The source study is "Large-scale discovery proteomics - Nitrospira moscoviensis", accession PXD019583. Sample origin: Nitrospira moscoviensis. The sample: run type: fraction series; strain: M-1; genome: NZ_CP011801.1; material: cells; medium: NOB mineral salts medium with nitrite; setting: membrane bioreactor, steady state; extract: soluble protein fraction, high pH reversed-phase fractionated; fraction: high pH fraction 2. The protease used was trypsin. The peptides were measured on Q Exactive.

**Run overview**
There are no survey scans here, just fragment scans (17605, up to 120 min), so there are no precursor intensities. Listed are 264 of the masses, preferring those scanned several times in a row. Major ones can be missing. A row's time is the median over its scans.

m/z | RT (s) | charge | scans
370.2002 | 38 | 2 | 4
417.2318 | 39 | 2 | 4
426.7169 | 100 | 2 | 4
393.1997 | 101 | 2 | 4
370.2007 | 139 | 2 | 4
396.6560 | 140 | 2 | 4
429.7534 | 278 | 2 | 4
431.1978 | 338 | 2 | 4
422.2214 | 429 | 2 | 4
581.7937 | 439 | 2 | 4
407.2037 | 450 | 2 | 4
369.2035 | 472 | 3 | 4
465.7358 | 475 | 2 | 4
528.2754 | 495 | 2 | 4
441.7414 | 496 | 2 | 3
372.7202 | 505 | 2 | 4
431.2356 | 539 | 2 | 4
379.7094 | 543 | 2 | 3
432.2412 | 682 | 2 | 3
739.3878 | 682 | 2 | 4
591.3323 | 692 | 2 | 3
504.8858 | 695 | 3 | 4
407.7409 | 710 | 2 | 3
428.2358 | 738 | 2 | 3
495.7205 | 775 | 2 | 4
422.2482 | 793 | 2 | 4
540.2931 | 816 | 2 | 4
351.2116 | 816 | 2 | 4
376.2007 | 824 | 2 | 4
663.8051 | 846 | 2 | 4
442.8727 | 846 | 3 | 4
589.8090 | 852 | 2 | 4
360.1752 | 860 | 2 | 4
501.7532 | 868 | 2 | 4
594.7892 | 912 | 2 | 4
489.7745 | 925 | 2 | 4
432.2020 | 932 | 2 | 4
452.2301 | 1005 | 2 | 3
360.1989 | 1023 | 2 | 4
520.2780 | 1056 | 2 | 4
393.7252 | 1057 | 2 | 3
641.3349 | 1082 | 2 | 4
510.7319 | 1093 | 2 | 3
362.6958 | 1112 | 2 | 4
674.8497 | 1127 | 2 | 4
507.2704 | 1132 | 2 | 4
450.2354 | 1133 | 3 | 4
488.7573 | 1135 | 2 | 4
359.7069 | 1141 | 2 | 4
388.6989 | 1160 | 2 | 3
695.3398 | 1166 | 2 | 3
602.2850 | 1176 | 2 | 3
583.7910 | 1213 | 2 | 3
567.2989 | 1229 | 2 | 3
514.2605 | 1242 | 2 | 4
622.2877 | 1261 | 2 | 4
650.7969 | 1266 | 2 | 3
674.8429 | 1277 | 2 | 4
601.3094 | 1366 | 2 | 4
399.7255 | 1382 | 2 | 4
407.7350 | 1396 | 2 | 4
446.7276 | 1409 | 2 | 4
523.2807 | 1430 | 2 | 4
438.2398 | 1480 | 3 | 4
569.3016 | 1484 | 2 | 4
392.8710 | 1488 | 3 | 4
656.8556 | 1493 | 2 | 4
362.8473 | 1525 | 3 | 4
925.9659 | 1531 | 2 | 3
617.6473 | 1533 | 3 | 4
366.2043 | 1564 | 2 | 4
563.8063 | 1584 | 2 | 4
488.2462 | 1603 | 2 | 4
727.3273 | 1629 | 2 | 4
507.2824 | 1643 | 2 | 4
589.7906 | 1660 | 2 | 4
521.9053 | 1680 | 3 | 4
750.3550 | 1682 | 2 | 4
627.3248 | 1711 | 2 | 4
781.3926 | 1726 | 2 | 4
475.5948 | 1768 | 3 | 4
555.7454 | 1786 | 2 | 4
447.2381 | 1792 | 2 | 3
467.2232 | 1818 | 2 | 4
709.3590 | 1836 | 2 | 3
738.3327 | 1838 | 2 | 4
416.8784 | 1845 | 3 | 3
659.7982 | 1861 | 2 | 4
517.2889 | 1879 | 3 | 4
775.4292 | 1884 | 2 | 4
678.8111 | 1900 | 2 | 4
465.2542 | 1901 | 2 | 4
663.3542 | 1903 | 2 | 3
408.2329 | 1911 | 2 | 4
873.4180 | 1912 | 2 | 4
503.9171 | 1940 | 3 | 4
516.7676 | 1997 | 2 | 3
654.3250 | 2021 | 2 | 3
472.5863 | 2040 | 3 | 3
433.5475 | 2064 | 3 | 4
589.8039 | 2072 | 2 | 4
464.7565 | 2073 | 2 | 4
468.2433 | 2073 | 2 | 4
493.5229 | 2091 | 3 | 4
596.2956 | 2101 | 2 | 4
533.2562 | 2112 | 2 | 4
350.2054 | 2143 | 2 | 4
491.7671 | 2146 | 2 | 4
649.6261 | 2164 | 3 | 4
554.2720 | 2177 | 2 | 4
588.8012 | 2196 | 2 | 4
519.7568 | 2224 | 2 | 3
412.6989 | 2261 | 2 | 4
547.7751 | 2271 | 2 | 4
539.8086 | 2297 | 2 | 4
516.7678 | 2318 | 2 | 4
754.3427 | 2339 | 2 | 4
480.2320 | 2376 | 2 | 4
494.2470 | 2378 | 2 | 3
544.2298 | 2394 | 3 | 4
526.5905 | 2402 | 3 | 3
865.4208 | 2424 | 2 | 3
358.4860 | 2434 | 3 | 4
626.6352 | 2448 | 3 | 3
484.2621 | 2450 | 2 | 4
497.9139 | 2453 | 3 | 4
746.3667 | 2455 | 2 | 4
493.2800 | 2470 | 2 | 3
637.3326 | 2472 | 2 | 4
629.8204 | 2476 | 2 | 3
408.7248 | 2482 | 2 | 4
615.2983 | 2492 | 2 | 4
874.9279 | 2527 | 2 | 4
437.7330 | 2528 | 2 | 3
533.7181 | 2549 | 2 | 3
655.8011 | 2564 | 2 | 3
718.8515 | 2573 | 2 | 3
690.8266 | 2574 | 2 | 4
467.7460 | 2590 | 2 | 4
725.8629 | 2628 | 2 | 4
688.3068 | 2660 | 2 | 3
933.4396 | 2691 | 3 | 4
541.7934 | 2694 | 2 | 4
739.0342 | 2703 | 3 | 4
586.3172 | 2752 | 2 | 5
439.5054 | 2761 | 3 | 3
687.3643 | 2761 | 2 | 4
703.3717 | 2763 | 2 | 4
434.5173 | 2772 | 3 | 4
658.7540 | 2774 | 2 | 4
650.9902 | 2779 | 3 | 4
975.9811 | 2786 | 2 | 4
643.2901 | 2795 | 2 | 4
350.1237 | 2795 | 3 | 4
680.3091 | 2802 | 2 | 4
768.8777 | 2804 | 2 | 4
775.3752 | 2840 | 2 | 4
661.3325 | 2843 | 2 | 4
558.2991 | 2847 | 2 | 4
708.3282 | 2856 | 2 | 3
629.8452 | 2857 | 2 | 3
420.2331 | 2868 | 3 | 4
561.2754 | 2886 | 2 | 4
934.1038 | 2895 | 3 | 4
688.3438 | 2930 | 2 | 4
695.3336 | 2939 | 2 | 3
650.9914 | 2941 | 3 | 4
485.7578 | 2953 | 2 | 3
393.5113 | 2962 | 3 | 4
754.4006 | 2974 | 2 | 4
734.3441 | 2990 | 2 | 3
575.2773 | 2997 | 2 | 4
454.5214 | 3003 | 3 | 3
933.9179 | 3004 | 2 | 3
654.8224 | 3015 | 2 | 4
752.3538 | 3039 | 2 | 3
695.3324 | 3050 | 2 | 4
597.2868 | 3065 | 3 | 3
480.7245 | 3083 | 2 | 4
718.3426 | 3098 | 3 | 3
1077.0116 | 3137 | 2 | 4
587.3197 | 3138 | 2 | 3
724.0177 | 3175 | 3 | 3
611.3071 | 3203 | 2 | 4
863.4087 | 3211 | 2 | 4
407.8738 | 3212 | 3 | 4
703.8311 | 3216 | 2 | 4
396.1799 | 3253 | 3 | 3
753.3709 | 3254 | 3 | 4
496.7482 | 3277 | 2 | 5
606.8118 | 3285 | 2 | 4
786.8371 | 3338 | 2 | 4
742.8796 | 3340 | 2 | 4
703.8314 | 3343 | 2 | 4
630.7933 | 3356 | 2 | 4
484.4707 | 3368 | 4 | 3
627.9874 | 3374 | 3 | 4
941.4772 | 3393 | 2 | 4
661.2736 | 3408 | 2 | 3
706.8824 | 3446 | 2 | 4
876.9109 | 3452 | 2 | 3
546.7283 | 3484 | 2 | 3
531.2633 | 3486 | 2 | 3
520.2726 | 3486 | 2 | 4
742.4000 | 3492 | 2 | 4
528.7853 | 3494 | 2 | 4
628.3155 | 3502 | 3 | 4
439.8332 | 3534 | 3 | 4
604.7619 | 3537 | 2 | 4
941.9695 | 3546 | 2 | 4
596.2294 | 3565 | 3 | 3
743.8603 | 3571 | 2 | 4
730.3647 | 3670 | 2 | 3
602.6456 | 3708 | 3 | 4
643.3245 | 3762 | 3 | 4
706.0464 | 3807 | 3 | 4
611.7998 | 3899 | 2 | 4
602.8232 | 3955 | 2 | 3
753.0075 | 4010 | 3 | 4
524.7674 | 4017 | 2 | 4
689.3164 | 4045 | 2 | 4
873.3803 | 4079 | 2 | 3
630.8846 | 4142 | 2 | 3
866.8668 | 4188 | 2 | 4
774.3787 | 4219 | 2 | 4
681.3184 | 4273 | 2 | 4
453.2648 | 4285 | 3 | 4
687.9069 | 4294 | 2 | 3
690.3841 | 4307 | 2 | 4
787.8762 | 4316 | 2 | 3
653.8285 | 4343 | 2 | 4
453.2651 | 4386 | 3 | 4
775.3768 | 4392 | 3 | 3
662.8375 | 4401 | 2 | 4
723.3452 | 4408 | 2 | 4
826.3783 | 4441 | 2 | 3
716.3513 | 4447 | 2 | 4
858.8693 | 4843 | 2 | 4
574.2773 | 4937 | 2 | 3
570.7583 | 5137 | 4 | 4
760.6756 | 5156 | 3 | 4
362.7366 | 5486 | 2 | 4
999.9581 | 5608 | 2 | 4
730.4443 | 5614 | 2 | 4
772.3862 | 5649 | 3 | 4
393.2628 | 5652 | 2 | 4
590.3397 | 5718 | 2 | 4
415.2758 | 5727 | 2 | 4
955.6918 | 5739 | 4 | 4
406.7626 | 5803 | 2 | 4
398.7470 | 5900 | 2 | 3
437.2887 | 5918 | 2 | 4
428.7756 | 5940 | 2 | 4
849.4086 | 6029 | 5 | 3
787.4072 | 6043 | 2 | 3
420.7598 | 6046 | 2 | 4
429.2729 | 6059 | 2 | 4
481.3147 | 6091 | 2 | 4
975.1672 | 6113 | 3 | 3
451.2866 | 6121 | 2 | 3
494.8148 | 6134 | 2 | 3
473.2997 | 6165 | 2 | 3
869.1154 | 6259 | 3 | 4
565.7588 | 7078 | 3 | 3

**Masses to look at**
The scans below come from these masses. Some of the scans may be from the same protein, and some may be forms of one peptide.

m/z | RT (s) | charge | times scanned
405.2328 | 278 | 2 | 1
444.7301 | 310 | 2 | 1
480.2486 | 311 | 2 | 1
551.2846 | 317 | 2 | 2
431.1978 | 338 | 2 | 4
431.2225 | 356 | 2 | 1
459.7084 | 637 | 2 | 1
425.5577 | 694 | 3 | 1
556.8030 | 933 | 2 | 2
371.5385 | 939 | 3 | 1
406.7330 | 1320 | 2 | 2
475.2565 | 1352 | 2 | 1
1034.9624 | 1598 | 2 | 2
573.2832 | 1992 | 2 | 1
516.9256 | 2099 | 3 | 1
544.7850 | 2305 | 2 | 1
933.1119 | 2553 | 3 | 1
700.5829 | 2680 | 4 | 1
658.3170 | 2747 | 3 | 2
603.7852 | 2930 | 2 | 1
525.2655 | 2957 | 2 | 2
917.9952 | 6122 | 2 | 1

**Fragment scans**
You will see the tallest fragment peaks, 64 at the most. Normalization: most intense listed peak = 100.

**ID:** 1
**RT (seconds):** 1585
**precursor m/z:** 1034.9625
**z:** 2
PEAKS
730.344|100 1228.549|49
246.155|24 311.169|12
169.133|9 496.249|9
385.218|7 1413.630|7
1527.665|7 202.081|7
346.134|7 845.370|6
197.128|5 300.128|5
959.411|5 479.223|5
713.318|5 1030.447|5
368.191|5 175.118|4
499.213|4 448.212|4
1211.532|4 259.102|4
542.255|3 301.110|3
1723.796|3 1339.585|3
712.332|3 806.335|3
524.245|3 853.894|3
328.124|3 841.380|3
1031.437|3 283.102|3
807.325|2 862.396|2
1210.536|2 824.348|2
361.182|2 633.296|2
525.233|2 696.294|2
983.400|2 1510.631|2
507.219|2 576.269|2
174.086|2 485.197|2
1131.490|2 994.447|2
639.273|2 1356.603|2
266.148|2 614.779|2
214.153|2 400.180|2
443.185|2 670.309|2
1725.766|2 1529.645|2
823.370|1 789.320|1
Best candidate: NSGSPVNGQPTANDPGQSDAR - firm, 99%
Protein: Uncharacterized protein (NITMOv2_0568, A0A0K2G824)
Peak annotations: {"internal PV-28": 169.133, "a2": 174.086, "y1": 175.118, "internal PV": 197.128, "b2": 202.081, "y2": 246.155, "b3": 259.102, "internal NGQ": 300.128, "internal AND": 301.110, "internal PVN": 311.169, "b4-18": 328.124, "b4": 346.134, "y3": 361.182, "internal PVNG": 368.191, "b5": 443.185, "y4": 448.212, "internal PGQSD": 485.197, "internal PVNGQ": 496.249, "internal PTAND": 499.213, "y10-17(2+)": 507.219, "b6-18": 524.245, "b6-17": 525.233, "b6": 542.255, "y5": 576.269, "y12(2+)": 614.779, "y6": 633.296, "b7-17": 639.273, "b8-17": 696.294, "y7-18": 712.332, "b8": 713.318, "y7": 730.344, "b9-18": 823.370, "b9-17": 824.348, "b9": 841.380, "y8": 845.370, "y17-17(2+)": 853.894, "y17(2+)": 862.396, "y9": 959.411, "y10": 1030.447, "y11": 1131.490, "y12-18": 1210.536, "y12-17": 1211.532, "y12": 1228.549, "b14": 1339.585, "y13": 1356.603, "y14": 1413.630, "y15-17": 1510.631, "y15": 1527.665, "y17": 1723.796}

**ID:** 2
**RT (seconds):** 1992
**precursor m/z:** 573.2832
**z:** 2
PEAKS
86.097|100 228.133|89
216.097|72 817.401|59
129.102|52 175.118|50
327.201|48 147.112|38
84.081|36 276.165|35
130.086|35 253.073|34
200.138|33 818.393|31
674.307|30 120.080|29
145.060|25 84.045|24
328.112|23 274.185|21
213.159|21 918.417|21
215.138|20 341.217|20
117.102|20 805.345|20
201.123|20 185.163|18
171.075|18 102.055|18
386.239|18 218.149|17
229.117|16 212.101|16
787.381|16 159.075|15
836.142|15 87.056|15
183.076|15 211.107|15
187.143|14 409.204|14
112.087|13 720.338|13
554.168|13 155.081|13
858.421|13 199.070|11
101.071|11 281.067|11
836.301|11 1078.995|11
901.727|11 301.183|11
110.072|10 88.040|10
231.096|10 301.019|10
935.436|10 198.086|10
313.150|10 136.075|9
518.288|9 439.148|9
Best candidate: VQIMPEGDTR - firm, 99%
Protein: Catalase (katA, A0A0K2G6D1)
Peak annotations: {"E-18 immonium": 84.045, "L/I immonium": 86.097, "D immonium": 88.040, "Q immonium": 101.071, "E immonium": 102.055, "R-17 immonium": 112.087, "y1": 175.118, "a2": 200.138, "b2-17": 211.107, "b2": 228.133, "y2": 276.165, "b3": 341.217, "y6": 674.307, "y7": 805.345}

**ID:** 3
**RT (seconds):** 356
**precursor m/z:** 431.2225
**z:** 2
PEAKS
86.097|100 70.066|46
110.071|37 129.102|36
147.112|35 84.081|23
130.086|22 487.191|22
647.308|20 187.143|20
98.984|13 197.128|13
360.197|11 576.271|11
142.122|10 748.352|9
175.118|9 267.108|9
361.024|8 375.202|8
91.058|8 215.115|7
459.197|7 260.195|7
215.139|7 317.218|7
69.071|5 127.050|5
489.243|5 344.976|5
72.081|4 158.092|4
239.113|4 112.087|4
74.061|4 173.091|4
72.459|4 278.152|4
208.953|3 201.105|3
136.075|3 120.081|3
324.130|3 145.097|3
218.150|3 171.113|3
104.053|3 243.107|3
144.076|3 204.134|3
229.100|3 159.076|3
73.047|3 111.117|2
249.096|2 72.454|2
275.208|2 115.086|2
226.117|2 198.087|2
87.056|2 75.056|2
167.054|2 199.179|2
Best candidate: ITASEGAGR - firm, 99%
Protein: Uncharacterized protein (NITMOv2_0568, A0A0K2G824)
Peak annotations: {"T immonium": 74.061, "L/I immonium": 86.097, "R-17 immonium": 112.087, "y1-17": 158.092, "y1": 175.118, "a2": 187.143, "b2-18": 197.128, "y2-17": 215.115, "b2": 215.139, "y4": 360.197, "y5": 489.243, "y6": 576.271, "y7": 647.308, "y8": 748.352}

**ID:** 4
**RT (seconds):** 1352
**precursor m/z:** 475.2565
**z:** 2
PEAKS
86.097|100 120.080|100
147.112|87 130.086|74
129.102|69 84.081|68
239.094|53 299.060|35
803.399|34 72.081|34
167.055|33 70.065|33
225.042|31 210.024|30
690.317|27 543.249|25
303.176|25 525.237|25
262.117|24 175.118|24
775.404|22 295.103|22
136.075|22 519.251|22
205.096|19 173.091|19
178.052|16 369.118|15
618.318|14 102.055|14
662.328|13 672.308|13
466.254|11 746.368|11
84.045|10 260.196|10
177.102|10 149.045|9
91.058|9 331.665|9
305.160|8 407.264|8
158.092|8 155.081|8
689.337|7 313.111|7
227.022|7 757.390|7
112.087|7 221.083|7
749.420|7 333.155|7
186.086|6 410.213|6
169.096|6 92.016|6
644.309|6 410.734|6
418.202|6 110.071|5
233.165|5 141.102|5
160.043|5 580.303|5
Best candidate: EAARDFLK - firm, 99%
Protein: Protein RecA (recA, A0A0K2GE94)
Peak annotations: {"E-18 immonium": 84.045, "K-17 immonium": 84.081, "L/I immonium": 86.097, "a1": 102.055, "R-17 immonium": 112.087, "F immonium": 120.080, "y1-18": 129.102, "y1-17": 130.086, "y1": 147.112, "a2": 173.091, "y2": 260.196, "y3": 407.264, "b4-18": 410.213, "y7(2+)": 410.734, "precursor-18(2+)": 466.254, "b5-18": 525.237, "b5": 543.249, "b6-18": 672.308, "b6": 690.317, "y6": 749.420, "a7": 775.404, "b7": 803.399}
Probably co-isolated: FGGAVTDAGR, 2+, precursor 475.74. Ions: y1 175.118, b2 205.096, b3 262.117, y3 303.176, b4 333.155, y4 418.202, y5 519.251, y6 618.318

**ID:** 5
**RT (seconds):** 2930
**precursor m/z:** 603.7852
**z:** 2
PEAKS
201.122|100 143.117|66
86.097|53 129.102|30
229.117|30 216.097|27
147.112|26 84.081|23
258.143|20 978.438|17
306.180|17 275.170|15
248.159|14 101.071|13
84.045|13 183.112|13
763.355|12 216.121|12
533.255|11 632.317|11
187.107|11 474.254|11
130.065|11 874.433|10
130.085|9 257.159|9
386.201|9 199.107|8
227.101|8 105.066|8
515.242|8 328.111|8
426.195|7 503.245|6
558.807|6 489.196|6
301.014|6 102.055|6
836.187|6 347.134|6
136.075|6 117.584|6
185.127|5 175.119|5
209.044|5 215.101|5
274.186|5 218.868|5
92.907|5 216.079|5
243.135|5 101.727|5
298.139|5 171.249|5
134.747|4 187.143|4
Best candidate: DLSQMVEEQK - firm, 99%
Protein: Sigma-54 dependent transcriptional regulator (NITMOv2_0015, A0A0K2G6I8)
Peak annotations: {"E-18 immonium": 84.045, "K-17 immonium": 84.081, "L/I immonium": 86.097, "Q immonium": 101.071, "E immonium": 102.055, "y1-18": 129.102, "y1-17": 130.085, "y1": 147.112, "a2": 201.122, "internal SQ": 216.097, "b2": 229.117, "y2-18": 257.159, "y2-17": 258.143, "y2": 275.170, "b3-18": 298.139, "internal SQM": 347.134, "y3-18": 386.201, "b4-18": 426.195, "internal MVEE": 489.196, "y4-18": 515.242, "y4": 533.255, "y5": 632.317, "y6": 763.355, "y8": 978.438}

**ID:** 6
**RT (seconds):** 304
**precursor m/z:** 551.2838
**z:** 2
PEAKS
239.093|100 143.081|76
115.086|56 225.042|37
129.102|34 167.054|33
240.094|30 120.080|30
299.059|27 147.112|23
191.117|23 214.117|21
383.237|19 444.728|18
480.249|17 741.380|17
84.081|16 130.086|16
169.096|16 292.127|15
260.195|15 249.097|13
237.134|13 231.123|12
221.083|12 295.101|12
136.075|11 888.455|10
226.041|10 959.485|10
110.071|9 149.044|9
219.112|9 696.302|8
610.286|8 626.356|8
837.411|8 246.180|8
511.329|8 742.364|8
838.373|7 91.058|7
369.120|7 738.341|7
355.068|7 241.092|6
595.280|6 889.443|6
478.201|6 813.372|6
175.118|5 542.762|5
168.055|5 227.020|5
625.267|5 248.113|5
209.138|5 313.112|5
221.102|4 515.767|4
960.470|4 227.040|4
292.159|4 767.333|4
Best candidate: AAAFDDKHVK - firm, 99%
Protein: Uncharacterized protein (NITMOv2_0568, A0A0K2G824)
Peak annotations: {"K-17 immonium": 84.081, "H immonium": 110.071, "a2": 115.086, "F immonium": 120.080, "y1-18": 129.102, "y1-17": 130.086, "b2": 143.081, "y1": 147.112, "b3": 214.117, "y2": 246.180, "y3": 383.237, "y7(2+)": 444.728, "y8(2+)": 480.249, "y4": 511.329, "y9(2+)": 515.767, "y5": 626.356, "y6": 741.380, "b8-18": 838.373, "y7": 888.455, "y8": 959.485}

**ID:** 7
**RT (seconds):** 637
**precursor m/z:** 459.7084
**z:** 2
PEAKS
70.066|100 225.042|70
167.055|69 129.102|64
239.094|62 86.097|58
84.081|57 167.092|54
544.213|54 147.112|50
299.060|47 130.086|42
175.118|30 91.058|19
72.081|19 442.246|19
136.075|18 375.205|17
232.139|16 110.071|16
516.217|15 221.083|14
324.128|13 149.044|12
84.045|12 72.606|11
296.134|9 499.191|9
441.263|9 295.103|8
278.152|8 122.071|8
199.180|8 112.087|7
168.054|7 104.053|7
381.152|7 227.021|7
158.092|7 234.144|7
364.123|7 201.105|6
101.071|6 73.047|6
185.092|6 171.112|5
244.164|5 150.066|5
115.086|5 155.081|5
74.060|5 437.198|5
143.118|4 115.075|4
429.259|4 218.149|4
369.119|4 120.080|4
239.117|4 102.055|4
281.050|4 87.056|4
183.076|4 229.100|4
Best candidate: [Carbamidomethyl]-HEGYPMK - speculative, 35%; alternatively H[Carbamidomethyl]EGYPMK - speculative, 15%; alternatively anything else - tentative, 50%
Protein: Uncharacterized protein (NITMOv2_0568, A0A0K2G824), if the peptide is right
Peak annotations, taking the likeliest candidate: {"P immonium": 70.066, "E-18 immonium": 84.045, "K-17 immonium": 84.081, "E immonium": 102.055, "M immonium": 104.053, "H immonium": 110.071, "y1-18": 129.102, "y1-17": 130.086, "Y immonium": 136.075, "y1": 147.112, "a1": 167.092, "y2": 278.152, "a2": 296.134, "b2": 324.128, "y3": 375.205, "b3": 381.152, "a4": 516.217, "b4": 544.213}

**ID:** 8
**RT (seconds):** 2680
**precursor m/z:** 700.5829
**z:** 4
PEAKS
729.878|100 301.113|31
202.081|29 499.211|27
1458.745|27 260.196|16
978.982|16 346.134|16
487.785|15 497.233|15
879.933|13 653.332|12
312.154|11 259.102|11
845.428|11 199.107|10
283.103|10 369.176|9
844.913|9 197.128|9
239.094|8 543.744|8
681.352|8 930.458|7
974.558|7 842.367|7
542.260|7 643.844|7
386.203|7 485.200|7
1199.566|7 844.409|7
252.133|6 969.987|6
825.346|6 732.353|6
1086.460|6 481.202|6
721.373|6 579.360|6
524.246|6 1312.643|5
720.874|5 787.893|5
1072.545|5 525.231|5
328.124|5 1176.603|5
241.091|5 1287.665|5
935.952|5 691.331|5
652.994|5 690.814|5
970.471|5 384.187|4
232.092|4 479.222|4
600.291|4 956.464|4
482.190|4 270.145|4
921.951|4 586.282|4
Best candidate: NSGSPVN[Deamidated]GQPTANDPGQSDARGESTLLK as its M+1 isotope - good, 85%; alternatively NSGSPVNGQ[Deamidated]PTANDPGQSDARGESTLLK as its M+1 isotope - speculative, 5%
Protein: Uncharacterized protein (NITMOv2_0568, A0A0K2G824)
Peak annotations, taking the likeliest candidate: {"internal PV": 197.128, "internal PT": 199.107, "b2": 202.081, "internal SGS": 232.092, "b3-18": 241.091, "internal PTA-18": 252.133, "b3": 259.102, "y2": 260.196, "internal PTA": 270.145, "internal N[Deamidated]GQ": 301.113, "internal PVN[Deamidated]": 312.154, "b4-18": 328.124, "b4": 346.134, "internal PVN[Deamidated]G": 369.176, "internal GQPT": 384.187, "internal PGQSD": 485.200, "y9(2+)": 487.785, "internal PVN[Deamidated]GQ": 497.233, "internal PTAND": 499.211, "b6-18": 524.246, "b6-17": 525.231, "b6": 542.260, "y12-18(2+)": 643.844, "y19(3+)": 652.994, "y19(3+)+i": 653.332, "y13(2+)": 681.352, "y14-18(2+)": 720.874, "y14-17(2+)": 721.373, "y14(2+)": 729.878, "b9-17": 825.346, "b9": 842.367, "y16(2+)": 844.409, "y16(2+)+i": 844.913, "y17(2+)": 879.933, "y18-17(2+)": 921.951, "y18(2+)": 930.458, "y19-18(2+)": 969.987, "y19-17(2+)": 970.471, "y9": 974.558, "y19(2+)": 978.982, "y10-17": 1072.545, "y11": 1176.603, "y12-17": 1287.665, "y14": 1458.745}

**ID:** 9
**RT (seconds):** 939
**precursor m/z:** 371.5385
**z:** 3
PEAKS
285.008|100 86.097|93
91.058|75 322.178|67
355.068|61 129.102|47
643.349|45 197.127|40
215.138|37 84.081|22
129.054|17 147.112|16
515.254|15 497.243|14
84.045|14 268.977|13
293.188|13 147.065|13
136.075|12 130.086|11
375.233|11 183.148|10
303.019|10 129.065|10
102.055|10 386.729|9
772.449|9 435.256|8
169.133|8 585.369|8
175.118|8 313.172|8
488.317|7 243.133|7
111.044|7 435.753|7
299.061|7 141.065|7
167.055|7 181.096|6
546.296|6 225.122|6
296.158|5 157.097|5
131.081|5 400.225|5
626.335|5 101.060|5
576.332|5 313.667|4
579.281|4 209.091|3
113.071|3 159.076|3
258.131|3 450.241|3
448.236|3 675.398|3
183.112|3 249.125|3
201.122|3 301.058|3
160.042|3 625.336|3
Best candidate: ELAGVPARGDK - firm, 99%
Protein: Protein RecA (recA, A0A0K2GE94)
Peak annotations: {"E-18 immonium": 84.045, "K-17 immonium": 84.081, "L/I immonium": 86.097, "a1": 102.055, "y1-18": 129.102, "y1-17": 130.086, "y1": 147.112, "a2": 215.138, "b2-18": 225.122, "b2": 243.133, "b3-18": 296.158, "y6-18(2+)": 313.172, "y6-17(2+)": 313.667, "y6(2+)": 322.178, "y8(2+)": 400.225, "internal PARGD": 497.243, "y5": 546.296, "y6-18": 625.336, "y6": 643.349}
Probably co-isolated: IEPPVKEATK, 3+, precursor 371.22. Ions: y4 448.236, y5 576.332, y6 675.398, y7 772.449

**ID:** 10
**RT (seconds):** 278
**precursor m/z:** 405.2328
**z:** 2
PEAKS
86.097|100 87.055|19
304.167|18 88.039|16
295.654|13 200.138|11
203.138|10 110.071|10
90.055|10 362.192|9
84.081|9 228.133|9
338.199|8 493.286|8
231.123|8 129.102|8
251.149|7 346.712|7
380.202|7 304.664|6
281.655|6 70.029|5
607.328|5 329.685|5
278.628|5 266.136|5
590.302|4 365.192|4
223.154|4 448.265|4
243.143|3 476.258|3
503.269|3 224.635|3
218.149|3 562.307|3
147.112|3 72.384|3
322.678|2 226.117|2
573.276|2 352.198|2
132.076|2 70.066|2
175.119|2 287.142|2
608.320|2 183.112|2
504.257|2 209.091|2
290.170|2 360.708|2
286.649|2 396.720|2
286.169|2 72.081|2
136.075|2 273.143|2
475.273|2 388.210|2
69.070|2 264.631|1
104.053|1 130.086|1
Best candidate: NKHINLA - good, 90%
Protein: Orotate phosphoribosyltransferase (Modular protein) (NITMOv2_4558, A0A0K2GK03)
Peak annotations: {"K-17 immonium": 84.081, "L/I immonium": 86.097, "a1": 87.055, "y1": 90.055, "H immonium": 110.071, "internal IN-28": 200.138, "y2": 203.138, "internal HI-28": 223.154, "b2-17": 226.117, "internal IN": 228.133, "b2": 243.143, "internal HI": 251.149, "b5-17(2+)": 295.654, "b5(2+)": 304.167, "b6-17(2+)": 352.198, "b6(2+)": 360.708, "b3-18": 362.192, "internal HIN": 365.192, "b3": 380.202, "precursor-17(2+)": 396.720, "b4-18": 475.273, "b4-17": 476.258, "b4": 493.286, "b5-17": 590.302, "b5": 607.328}

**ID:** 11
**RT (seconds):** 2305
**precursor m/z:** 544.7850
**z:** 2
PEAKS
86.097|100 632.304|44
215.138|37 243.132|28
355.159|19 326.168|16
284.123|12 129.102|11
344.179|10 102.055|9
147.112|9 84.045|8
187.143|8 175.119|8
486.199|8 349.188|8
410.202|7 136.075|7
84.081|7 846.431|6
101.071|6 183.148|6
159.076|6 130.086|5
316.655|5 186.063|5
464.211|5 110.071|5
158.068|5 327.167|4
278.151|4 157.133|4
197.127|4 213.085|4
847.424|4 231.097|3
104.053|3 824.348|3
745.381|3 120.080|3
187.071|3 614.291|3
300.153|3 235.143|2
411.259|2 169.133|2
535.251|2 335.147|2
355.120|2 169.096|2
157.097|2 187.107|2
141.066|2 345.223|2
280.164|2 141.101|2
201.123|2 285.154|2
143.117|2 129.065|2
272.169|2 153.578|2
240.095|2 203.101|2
Best candidate: IETIPADAMK - firm, 99%
Protein: Sigma-54 dependent transcriptional regulator (NITMOv2_0015, A0A0K2G6I8)
Peak annotations: {"E-18 immonium": 84.045, "K-17 immonium": 84.081, "L/I immonium": 86.097, "E immonium": 102.055, "M immonium": 104.053, "y1-18": 129.102, "y1-17": 130.086, "internal PA-28": 141.101, "y1": 147.112, "internal AD-28": 159.076, "internal PA": 169.096, "internal AD": 187.071, "internal ET-28": 203.101, "internal ET-18": 213.085, "a2": 215.138, "internal ET": 231.097, "b2": 243.132, "y2": 278.151, "internal PAD": 284.123, "y6(2+)": 316.655, "b3-18": 326.168, "b3": 344.179, "y3": 349.188, "internal PADA": 355.159, "y4": 464.211, "internal PADAM": 486.199, "y5": 535.251, "y6-18": 614.291, "y6": 632.304, "y7": 745.381, "y8": 846.431}

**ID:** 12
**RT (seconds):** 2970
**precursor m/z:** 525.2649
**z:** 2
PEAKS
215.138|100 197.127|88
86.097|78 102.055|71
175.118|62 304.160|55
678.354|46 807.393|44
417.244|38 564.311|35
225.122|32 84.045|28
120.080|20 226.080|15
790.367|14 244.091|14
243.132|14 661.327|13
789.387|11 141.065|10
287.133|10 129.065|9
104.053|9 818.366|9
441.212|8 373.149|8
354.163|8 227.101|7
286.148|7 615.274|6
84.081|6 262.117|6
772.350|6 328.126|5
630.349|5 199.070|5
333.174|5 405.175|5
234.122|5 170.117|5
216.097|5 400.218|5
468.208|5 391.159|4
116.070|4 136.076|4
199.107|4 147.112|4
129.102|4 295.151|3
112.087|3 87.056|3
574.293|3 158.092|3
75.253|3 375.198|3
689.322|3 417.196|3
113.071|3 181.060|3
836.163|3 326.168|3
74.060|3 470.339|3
Best candidate: ELENFIER - firm, 99%
Protein: Sigma-54 dependent transcriptional regulator (NITMOv2_0015, A0A0K2G6I8)
Peak annotations: {"E-18 immonium": 84.045, "L/I immonium": 86.097, "N immonium": 87.056, "a1": 102.055, "R-17 immonium": 112.087, "F immonium": 120.080, "y1-17": 158.092, "y1": 175.118, "a2": 215.138, "internal EN-28": 216.097, "b2-18": 225.122, "internal EN-18": 226.080, "internal NF-28": 234.122, "b2": 243.132, "internal EN": 244.091, "internal NF": 262.117, "y2-18": 286.148, "y2-17": 287.133, "y2": 304.160, "b3-18": 354.163, "internal ENF-18": 373.149, "internal NFI": 375.198, "internal ENF": 391.159, "y3-17": 400.218, "y3": 417.244, "b4-18": 468.208, "y4": 564.311, "b5-18": 615.274, "y5-17": 661.327, "y5": 678.354, "y6-18": 789.387, "y6-17": 790.367, "y6": 807.393}

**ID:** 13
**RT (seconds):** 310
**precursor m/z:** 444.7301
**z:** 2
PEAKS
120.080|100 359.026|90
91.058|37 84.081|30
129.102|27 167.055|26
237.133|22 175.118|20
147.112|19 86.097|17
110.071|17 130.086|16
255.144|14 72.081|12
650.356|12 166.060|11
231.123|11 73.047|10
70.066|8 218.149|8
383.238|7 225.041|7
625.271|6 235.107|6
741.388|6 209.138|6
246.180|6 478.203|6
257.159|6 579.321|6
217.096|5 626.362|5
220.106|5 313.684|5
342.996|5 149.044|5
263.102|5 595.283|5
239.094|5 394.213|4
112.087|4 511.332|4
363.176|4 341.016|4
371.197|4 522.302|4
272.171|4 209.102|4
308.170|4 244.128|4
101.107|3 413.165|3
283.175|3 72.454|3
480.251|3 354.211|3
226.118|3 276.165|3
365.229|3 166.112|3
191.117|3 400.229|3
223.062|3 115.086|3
Compared with scan 6, this peptide measures about 213.11 Da lighter. Shared peaks include that scan's y1, y2, y3, y4, y5 and y6.
Best candidate: FDDKHVK - good, 95%
Protein: Uncharacterized protein (NITMOv2_0568, A0A0K2G824)
Peak annotations: {"V immonium": 72.081, "K-17 immonium": 84.081, "K immonium": 101.107, "H immonium": 110.071, "F immonium": 120.080, "y1-18": 129.102, "y1-17": 130.086, "y1": 147.112, "a2": 235.107, "y2": 246.180, "b2": 263.102, "y5(2+)": 313.684, "y3-18": 365.229, "y6(2+)": 371.197, "y3": 383.238, "internal DKHV": 480.251, "y4": 511.332, "b5-18": 625.271, "y5": 626.362, "y6": 741.388}

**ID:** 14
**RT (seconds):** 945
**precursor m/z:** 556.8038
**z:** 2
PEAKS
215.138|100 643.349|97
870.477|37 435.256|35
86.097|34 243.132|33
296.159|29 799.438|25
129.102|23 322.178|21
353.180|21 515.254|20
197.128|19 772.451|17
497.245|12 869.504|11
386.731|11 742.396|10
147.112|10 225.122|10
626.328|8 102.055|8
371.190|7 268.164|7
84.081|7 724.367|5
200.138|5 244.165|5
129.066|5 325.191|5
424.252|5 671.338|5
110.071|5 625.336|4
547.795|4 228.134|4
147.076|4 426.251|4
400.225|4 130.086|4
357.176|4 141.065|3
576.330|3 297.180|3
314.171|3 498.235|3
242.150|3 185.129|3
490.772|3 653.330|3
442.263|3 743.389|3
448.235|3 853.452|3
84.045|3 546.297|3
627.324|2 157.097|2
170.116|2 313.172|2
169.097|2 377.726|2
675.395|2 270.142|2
Same neutral mass as scan 9, at another charge and at about the same time. Recurring here: that scan's b2, y1, y5, y6, y6(2+) and y8(2+).
Best candidate: ELAGVPARGDK - firm, 99%
Protein: Protein RecA (recA, A0A0K2GE94)
Peak annotations: {"E-18 immonium": 84.045, "K-17 immonium": 84.081, "L/I immonium": 86.097, "a1": 102.055, "internal AG": 129.066, "y1-18": 129.102, "y1-17": 130.086, "y1": 147.112, "internal GV": 157.097, "internal PA": 169.097, "internal LA": 185.129, "internal VP": 197.128, "a2": 215.138, "b2-18": 225.122, "internal AGV": 228.134, "internal LAG": 242.150, "b2": 243.132, "internal VPA": 268.164, "b3-18": 296.159, "y6-18(2+)": 313.172, "b3": 314.171, "y6(2+)": 322.178, "b4-18": 353.180, "b4": 371.190, "y8(2+)": 400.225, "internal PARGD": 497.245, "y5": 546.297, "precursor-18(2+)": 547.795, "y6-18": 625.336, "y6-17": 626.328, "y6": 643.349, "y8": 799.438, "y9-17": 853.452, "y9": 870.477}
Probably co-isolated: IEPPVKEATK, 2+, precursor 556.32. Ions: y4 448.235, y5 576.330, y7 772.451, y8 869.504

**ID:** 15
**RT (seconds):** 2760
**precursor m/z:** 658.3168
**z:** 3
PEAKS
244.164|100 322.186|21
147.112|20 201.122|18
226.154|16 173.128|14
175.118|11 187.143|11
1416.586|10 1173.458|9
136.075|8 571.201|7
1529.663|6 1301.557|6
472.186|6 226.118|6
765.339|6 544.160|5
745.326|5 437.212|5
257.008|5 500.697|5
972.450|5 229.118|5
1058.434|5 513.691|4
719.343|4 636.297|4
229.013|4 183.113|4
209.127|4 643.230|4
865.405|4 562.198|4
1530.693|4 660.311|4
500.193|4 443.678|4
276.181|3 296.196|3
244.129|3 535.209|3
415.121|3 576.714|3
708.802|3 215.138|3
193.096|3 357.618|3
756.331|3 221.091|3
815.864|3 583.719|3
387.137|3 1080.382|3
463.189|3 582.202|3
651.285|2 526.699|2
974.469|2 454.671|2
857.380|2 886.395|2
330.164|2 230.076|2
Best candidate: no peptide assigned

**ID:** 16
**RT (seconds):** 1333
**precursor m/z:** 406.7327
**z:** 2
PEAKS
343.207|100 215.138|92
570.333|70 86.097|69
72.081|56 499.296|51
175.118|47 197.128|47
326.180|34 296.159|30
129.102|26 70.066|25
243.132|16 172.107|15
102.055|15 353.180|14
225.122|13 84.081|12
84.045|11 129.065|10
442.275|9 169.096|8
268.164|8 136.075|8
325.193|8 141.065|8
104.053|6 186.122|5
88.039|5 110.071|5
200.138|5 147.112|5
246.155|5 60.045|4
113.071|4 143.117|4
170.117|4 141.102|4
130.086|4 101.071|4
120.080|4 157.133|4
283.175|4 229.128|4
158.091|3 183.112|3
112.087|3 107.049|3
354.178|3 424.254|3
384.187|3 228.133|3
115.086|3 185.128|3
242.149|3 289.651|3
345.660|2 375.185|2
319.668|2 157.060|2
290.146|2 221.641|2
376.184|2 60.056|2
Relative to scan 14, this peptide measures about 300.14 Da lighter. Recurring here: scan 14's b2. Shifted by that mass: scan 14's y5 to 246.155 (y2 here), y6 to 343.207 (y3 here), y8 to 499.296 (y5 here), y9 to 570.333 (y6 here).
Best candidate: ELAGVPAR - firm, 99%
Protein: Protein RecA (recA, A0A0K2GE94)
Peak annotations: {"P immonium": 70.066, "V immonium": 72.081, "E-18 immonium": 84.045, "L/I immonium": 86.097, "internal AG-28": 101.071, "a1": 102.055, "R-17 immonium": 112.087, "internal AG": 129.065, "internal PA-28": 141.102, "internal LA-28": 157.133, "y1-17": 158.091, "internal PA": 169.096, "y1": 175.118, "internal LA": 185.128, "internal VP": 197.128, "a2": 215.138, "y4(2+)": 221.641, "b2-18": 225.122, "internal AGV": 228.133, "y2-17": 229.128, "internal LAG": 242.149, "b2": 243.132, "y2": 246.155, "internal VPA": 268.164, "b3-18": 296.159, "y3-17": 326.180, "y3": 343.207, "b4-18": 353.180, "y4": 442.275, "y5": 499.296, "y6": 570.333}

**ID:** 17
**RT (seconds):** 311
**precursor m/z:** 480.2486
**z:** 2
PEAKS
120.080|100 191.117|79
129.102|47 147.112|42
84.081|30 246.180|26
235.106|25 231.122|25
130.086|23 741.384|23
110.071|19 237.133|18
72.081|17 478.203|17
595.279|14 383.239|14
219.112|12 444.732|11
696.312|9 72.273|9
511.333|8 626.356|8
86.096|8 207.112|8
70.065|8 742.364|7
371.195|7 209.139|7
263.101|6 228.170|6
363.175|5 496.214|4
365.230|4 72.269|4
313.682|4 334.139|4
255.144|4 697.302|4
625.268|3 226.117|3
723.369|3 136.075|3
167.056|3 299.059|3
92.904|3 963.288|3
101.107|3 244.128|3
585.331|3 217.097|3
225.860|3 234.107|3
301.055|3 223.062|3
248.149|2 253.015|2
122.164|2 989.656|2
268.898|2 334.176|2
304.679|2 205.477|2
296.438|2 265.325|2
Relative to scan 13, this peptide measures about 71.04 Da heavier. Shared peaks include scan 13's y1, y2, y3, y4, y5, y5(2+), y6 and y6(2+). Moved by the same mass: scan 13's b2 to 334.139 (b3 here).
Best candidate: AFDDKHVK - firm, 99%
Protein: Uncharacterized protein (NITMOv2_0568, A0A0K2G824)
Peak annotations: {"V immonium": 72.081, "K-17 immonium": 84.081, "K immonium": 101.107, "H immonium": 110.071, "F immonium": 120.080, "y1-18": 129.102, "y1-17": 130.086, "y1": 147.112, "a2": 191.117, "internal HV-28": 209.139, "b2": 219.112, "y2-18": 228.170, "internal FD-28": 235.106, "internal HV": 237.133, "internal DK": 244.128, "y2": 246.180, "internal FD": 263.101, "y5-18(2+)": 304.679, "y5(2+)": 313.682, "b3": 334.139, "y3-18": 365.230, "y6(2+)": 371.195, "y3": 383.239, "y7(2+)": 444.732, "internal DDKH": 496.214, "y4": 511.333, "y5": 626.356, "b6-18": 696.312, "y6-18": 723.369, "y6": 741.384}

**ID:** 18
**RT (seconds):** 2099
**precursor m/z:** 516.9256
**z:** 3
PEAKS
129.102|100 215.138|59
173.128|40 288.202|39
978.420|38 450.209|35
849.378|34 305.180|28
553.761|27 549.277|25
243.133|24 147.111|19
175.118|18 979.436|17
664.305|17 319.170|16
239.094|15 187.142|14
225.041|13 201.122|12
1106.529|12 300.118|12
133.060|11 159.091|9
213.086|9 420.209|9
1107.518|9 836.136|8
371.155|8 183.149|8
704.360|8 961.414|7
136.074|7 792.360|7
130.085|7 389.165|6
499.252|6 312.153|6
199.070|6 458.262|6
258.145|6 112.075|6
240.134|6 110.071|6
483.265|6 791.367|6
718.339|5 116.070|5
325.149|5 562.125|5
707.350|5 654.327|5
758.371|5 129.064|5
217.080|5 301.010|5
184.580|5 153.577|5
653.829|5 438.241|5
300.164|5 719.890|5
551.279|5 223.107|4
Best candidate: IESIKEGQDVMGSR - firm, 99%
Protein: Protein RecA (recA, A0A0K2GE94)
Peak annotations: {"y1": 175.118, "a2": 215.138, "b2": 243.133, "b3-18": 312.153, "y3": 319.170, "y4": 450.209, "y5": 549.277, "y10(2+)": 553.761, "y6": 664.305, "y13(2+)": 718.339, "y7": 792.360, "y8": 849.378, "y9": 978.420, "y10": 1106.529}

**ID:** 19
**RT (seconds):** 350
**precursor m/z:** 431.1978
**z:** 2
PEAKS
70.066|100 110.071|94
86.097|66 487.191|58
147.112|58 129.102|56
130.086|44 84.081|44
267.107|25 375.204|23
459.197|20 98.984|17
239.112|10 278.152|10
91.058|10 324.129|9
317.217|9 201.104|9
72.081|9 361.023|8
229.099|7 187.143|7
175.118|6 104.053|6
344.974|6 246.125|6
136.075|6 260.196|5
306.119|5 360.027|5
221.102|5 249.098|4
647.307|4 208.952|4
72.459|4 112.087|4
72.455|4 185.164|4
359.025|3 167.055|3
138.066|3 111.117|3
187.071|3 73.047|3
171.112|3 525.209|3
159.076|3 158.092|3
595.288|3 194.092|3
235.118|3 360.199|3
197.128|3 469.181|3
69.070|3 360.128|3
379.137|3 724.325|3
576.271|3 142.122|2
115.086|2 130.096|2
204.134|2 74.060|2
Best candidate: HEGYPMK - firm, 99%
Protein: Uncharacterized protein (NITMOv2_0568, A0A0K2G824)
Peak annotations: {"P immonium": 70.066, "K-17 immonium": 84.081, "M immonium": 104.053, "H immonium": 110.071, "y1-18": 129.102, "y1-17": 130.086, "Y immonium": 136.075, "y1": 147.112, "internal EG-28": 159.076, "internal EG": 187.071, "internal PM-28": 201.104, "internal PM": 229.099, "a2": 239.112, "b2-18": 249.098, "b2": 267.107, "y2": 278.152, "b3-18": 306.119, "b3": 324.129, "y3": 375.204, "a4": 459.197, "b4-18": 469.181, "b4": 487.191, "y5": 595.288, "y6": 724.325}

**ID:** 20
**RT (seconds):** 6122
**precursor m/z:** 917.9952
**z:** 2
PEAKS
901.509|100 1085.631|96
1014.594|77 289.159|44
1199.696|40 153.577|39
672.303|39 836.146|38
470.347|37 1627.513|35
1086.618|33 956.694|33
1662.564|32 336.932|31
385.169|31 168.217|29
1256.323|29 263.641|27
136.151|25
Best candidate: SFTAETIAIGSELLIGGR - tentative, 60%; alternatively anything else - tentative, 40%
Protein: CinA-like protein (cinA, A0A0K2GDC1), if the peptide is right
Peak annotations: {"y3": 289.159, "y9": 901.509, "y10": 1014.594, "y11": 1085.631}

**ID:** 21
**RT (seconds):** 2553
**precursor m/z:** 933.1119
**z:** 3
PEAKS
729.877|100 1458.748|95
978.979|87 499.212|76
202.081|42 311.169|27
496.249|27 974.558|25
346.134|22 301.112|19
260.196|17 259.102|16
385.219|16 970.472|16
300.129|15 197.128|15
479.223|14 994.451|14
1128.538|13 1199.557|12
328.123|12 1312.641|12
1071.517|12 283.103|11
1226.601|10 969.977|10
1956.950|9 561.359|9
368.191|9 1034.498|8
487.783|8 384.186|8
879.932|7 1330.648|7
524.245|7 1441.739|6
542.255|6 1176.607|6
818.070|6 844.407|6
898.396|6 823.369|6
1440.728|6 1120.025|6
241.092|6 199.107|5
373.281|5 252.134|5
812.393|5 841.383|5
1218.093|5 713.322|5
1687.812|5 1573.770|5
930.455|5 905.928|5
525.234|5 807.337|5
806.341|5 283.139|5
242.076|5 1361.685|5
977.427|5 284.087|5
Compared with scan 1, this peptide measures about 728.40 Da heavier. Recurring here: scan 1's b2, b3, b4, b6, b8 and b9. Moved by the same mass: scan 1's y2 to 974.558 (y9 here), y4 to 1176.607 (y11 here), y6 to 1361.685 (y13 here), y7 to 1458.748 (y14 here), y8 to 1573.770 (y15 here).
Best candidate: NSGSPVNGQPTANDPGQSDARGESTLLK - firm, 99%
Protein: Uncharacterized protein (NITMOv2_0568, A0A0K2G824)
Peak annotations: {"internal PV": 197.128, "internal PT": 199.107, "b2": 202.081, "b3-18": 241.092, "b3-17": 242.076, "b3": 259.102, "y2": 260.196, "internal GQP": 283.139, "internal NGQ": 300.129, "internal AND": 301.112, "internal PVN": 311.169, "b4-18": 328.123, "b4": 346.134, "internal PVNG": 368.191, "y3": 373.281, "internal GQPT": 384.186, "y9(2+)": 487.783, "internal PVNGQ": 496.249, "internal PTAND": 499.212, "b6-18": 524.245, "b6-17": 525.234, "b6": 542.255, "y5": 561.359, "b8": 713.322, "y14(2+)": 729.877, "b9-18": 823.369, "b9": 841.383, "y16(2+)": 844.407, "y17(2+)": 879.932, "y18(2+)": 930.455, "y19-18(2+)": 969.977, "y19-17(2+)": 970.472, "y9": 974.558, "y19(2+)": 978.979, "y20-17(2+)": 1034.498, "y21(2+)": 1071.517, "y22-17(2+)": 1120.025, "y22(2+)": 1128.538, "y11": 1176.607, "y24-17(2+)": 1218.093, "y24(2+)": 1226.601, "y13": 1361.685, "y14-18": 1440.728, "y14-18+i": 1441.739, "y14": 1458.748, "y15": 1573.770, "y16": 1687.812, "y19": 1956.950}

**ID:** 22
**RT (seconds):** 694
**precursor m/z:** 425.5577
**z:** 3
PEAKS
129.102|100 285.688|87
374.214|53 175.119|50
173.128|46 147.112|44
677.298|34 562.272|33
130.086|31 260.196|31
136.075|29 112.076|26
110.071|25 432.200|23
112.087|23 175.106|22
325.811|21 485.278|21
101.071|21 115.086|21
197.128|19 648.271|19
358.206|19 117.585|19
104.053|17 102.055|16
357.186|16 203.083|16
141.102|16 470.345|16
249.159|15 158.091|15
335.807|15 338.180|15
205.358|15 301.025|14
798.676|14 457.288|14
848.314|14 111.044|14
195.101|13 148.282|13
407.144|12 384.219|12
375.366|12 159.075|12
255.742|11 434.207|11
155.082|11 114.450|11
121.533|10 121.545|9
Best candidate: RKEALDGMQAR - good, 85%; alternatively anything else - speculative, 15%
Protein: CinA-like protein (cinA, A0A0K2GDC1)
Peak annotations: {"Q immonium": 101.071, "E immonium": 102.055, "M immonium": 104.053, "R-17 immonium": 112.087, "y1-17": 158.091, "y1": 175.119, "y3-17": 357.186, "y3": 374.214, "a4": 457.288, "b4": 485.278, "y5": 562.272, "y6": 677.298}

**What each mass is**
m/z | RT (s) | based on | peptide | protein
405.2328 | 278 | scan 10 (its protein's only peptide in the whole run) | NKHINLA | Orotate phosphoribosyltransferase (Modular protein) (A0A0K2GK03) (rests on one peptide)
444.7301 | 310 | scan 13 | FDDKHVK | Uncharacterized protein (A0A0K2G824)
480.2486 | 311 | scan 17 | AFDDKHVK | Uncharacterized protein (A0A0K2G824)
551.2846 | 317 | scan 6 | AAAFDDKHVK | Uncharacterized protein (A0A0K2G824)
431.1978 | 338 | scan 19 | HEGYPMK | Uncharacterized protein (A0A0K2G824)
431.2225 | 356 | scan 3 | ITASEGAGR | Uncharacterized protein (A0A0K2G824)
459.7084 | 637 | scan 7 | [Carbamidomethyl]-HEGYPMK (only a guess) | Uncharacterized protein (A0A0K2G824), if the peptide is right
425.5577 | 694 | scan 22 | RKEALDGMQAR | cinA
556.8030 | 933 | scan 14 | ELAGVPARGDK | recA
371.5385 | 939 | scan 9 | ELAGVPARGDK | recA
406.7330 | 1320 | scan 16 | ELAGVPAR | recA
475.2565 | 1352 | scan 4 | EAARDFLK | recA
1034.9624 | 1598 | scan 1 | NSGSPVNGQPTANDPGQSDAR | Uncharacterized protein (A0A0K2G824)
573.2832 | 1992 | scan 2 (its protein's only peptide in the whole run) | VQIMPEGDTR | katA (rests on one peptide)
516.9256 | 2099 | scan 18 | IESIKEGQDVMGSR | recA
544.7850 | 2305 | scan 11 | IETIPADAMK | Sigma-54 dependent transcriptional regulator (A0A0K2G6I8)
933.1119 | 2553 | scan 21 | NSGSPVNGQPTANDPGQSDARGESTLLK | Uncharacterized protein (A0A0K2G824)
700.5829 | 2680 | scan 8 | NSGSPVN[Deamidated]GQPTANDPGQSDARGESTLLK as its M+1 isotope | Uncharacterized protein (A0A0K2G824)
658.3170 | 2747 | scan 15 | unknown | -
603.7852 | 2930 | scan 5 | DLSQMVEEQK | Sigma-54 dependent transcriptional regulator (A0A0K2G6I8)
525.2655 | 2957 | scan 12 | ELENFIER | Sigma-54 dependent transcriptional regulator (A0A0K2G6I8)
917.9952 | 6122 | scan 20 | SFTAETIAIGSELLIGGR (uncertain) | cinA, if the peptide is right

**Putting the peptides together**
- Scans 1, 3, 6, 8, 13, 17, 19 and 21: 7 peptides of Uncharacterized protein (NITMOv2_0568, A0A0K2G824). These scans cover residues 31-75 and 86-94 of its 122 residues. Scan 7 may belong here too.
- Scans 4, 9, 14, 16 and 18: 4 peptides of Protein RecA (recA, A0A0K2GE94). These scans cover residues 230-243, 305-312 and 327-337 of its 357 residues.
- Scans 5, 11 and 12: 3 peptides of Sigma-54 dependent transcriptional regulator (NITMOv2_0015, A0A0K2G6I8). These scans cover residues 552-561, 606-615 and 628-635 of its 718 residues.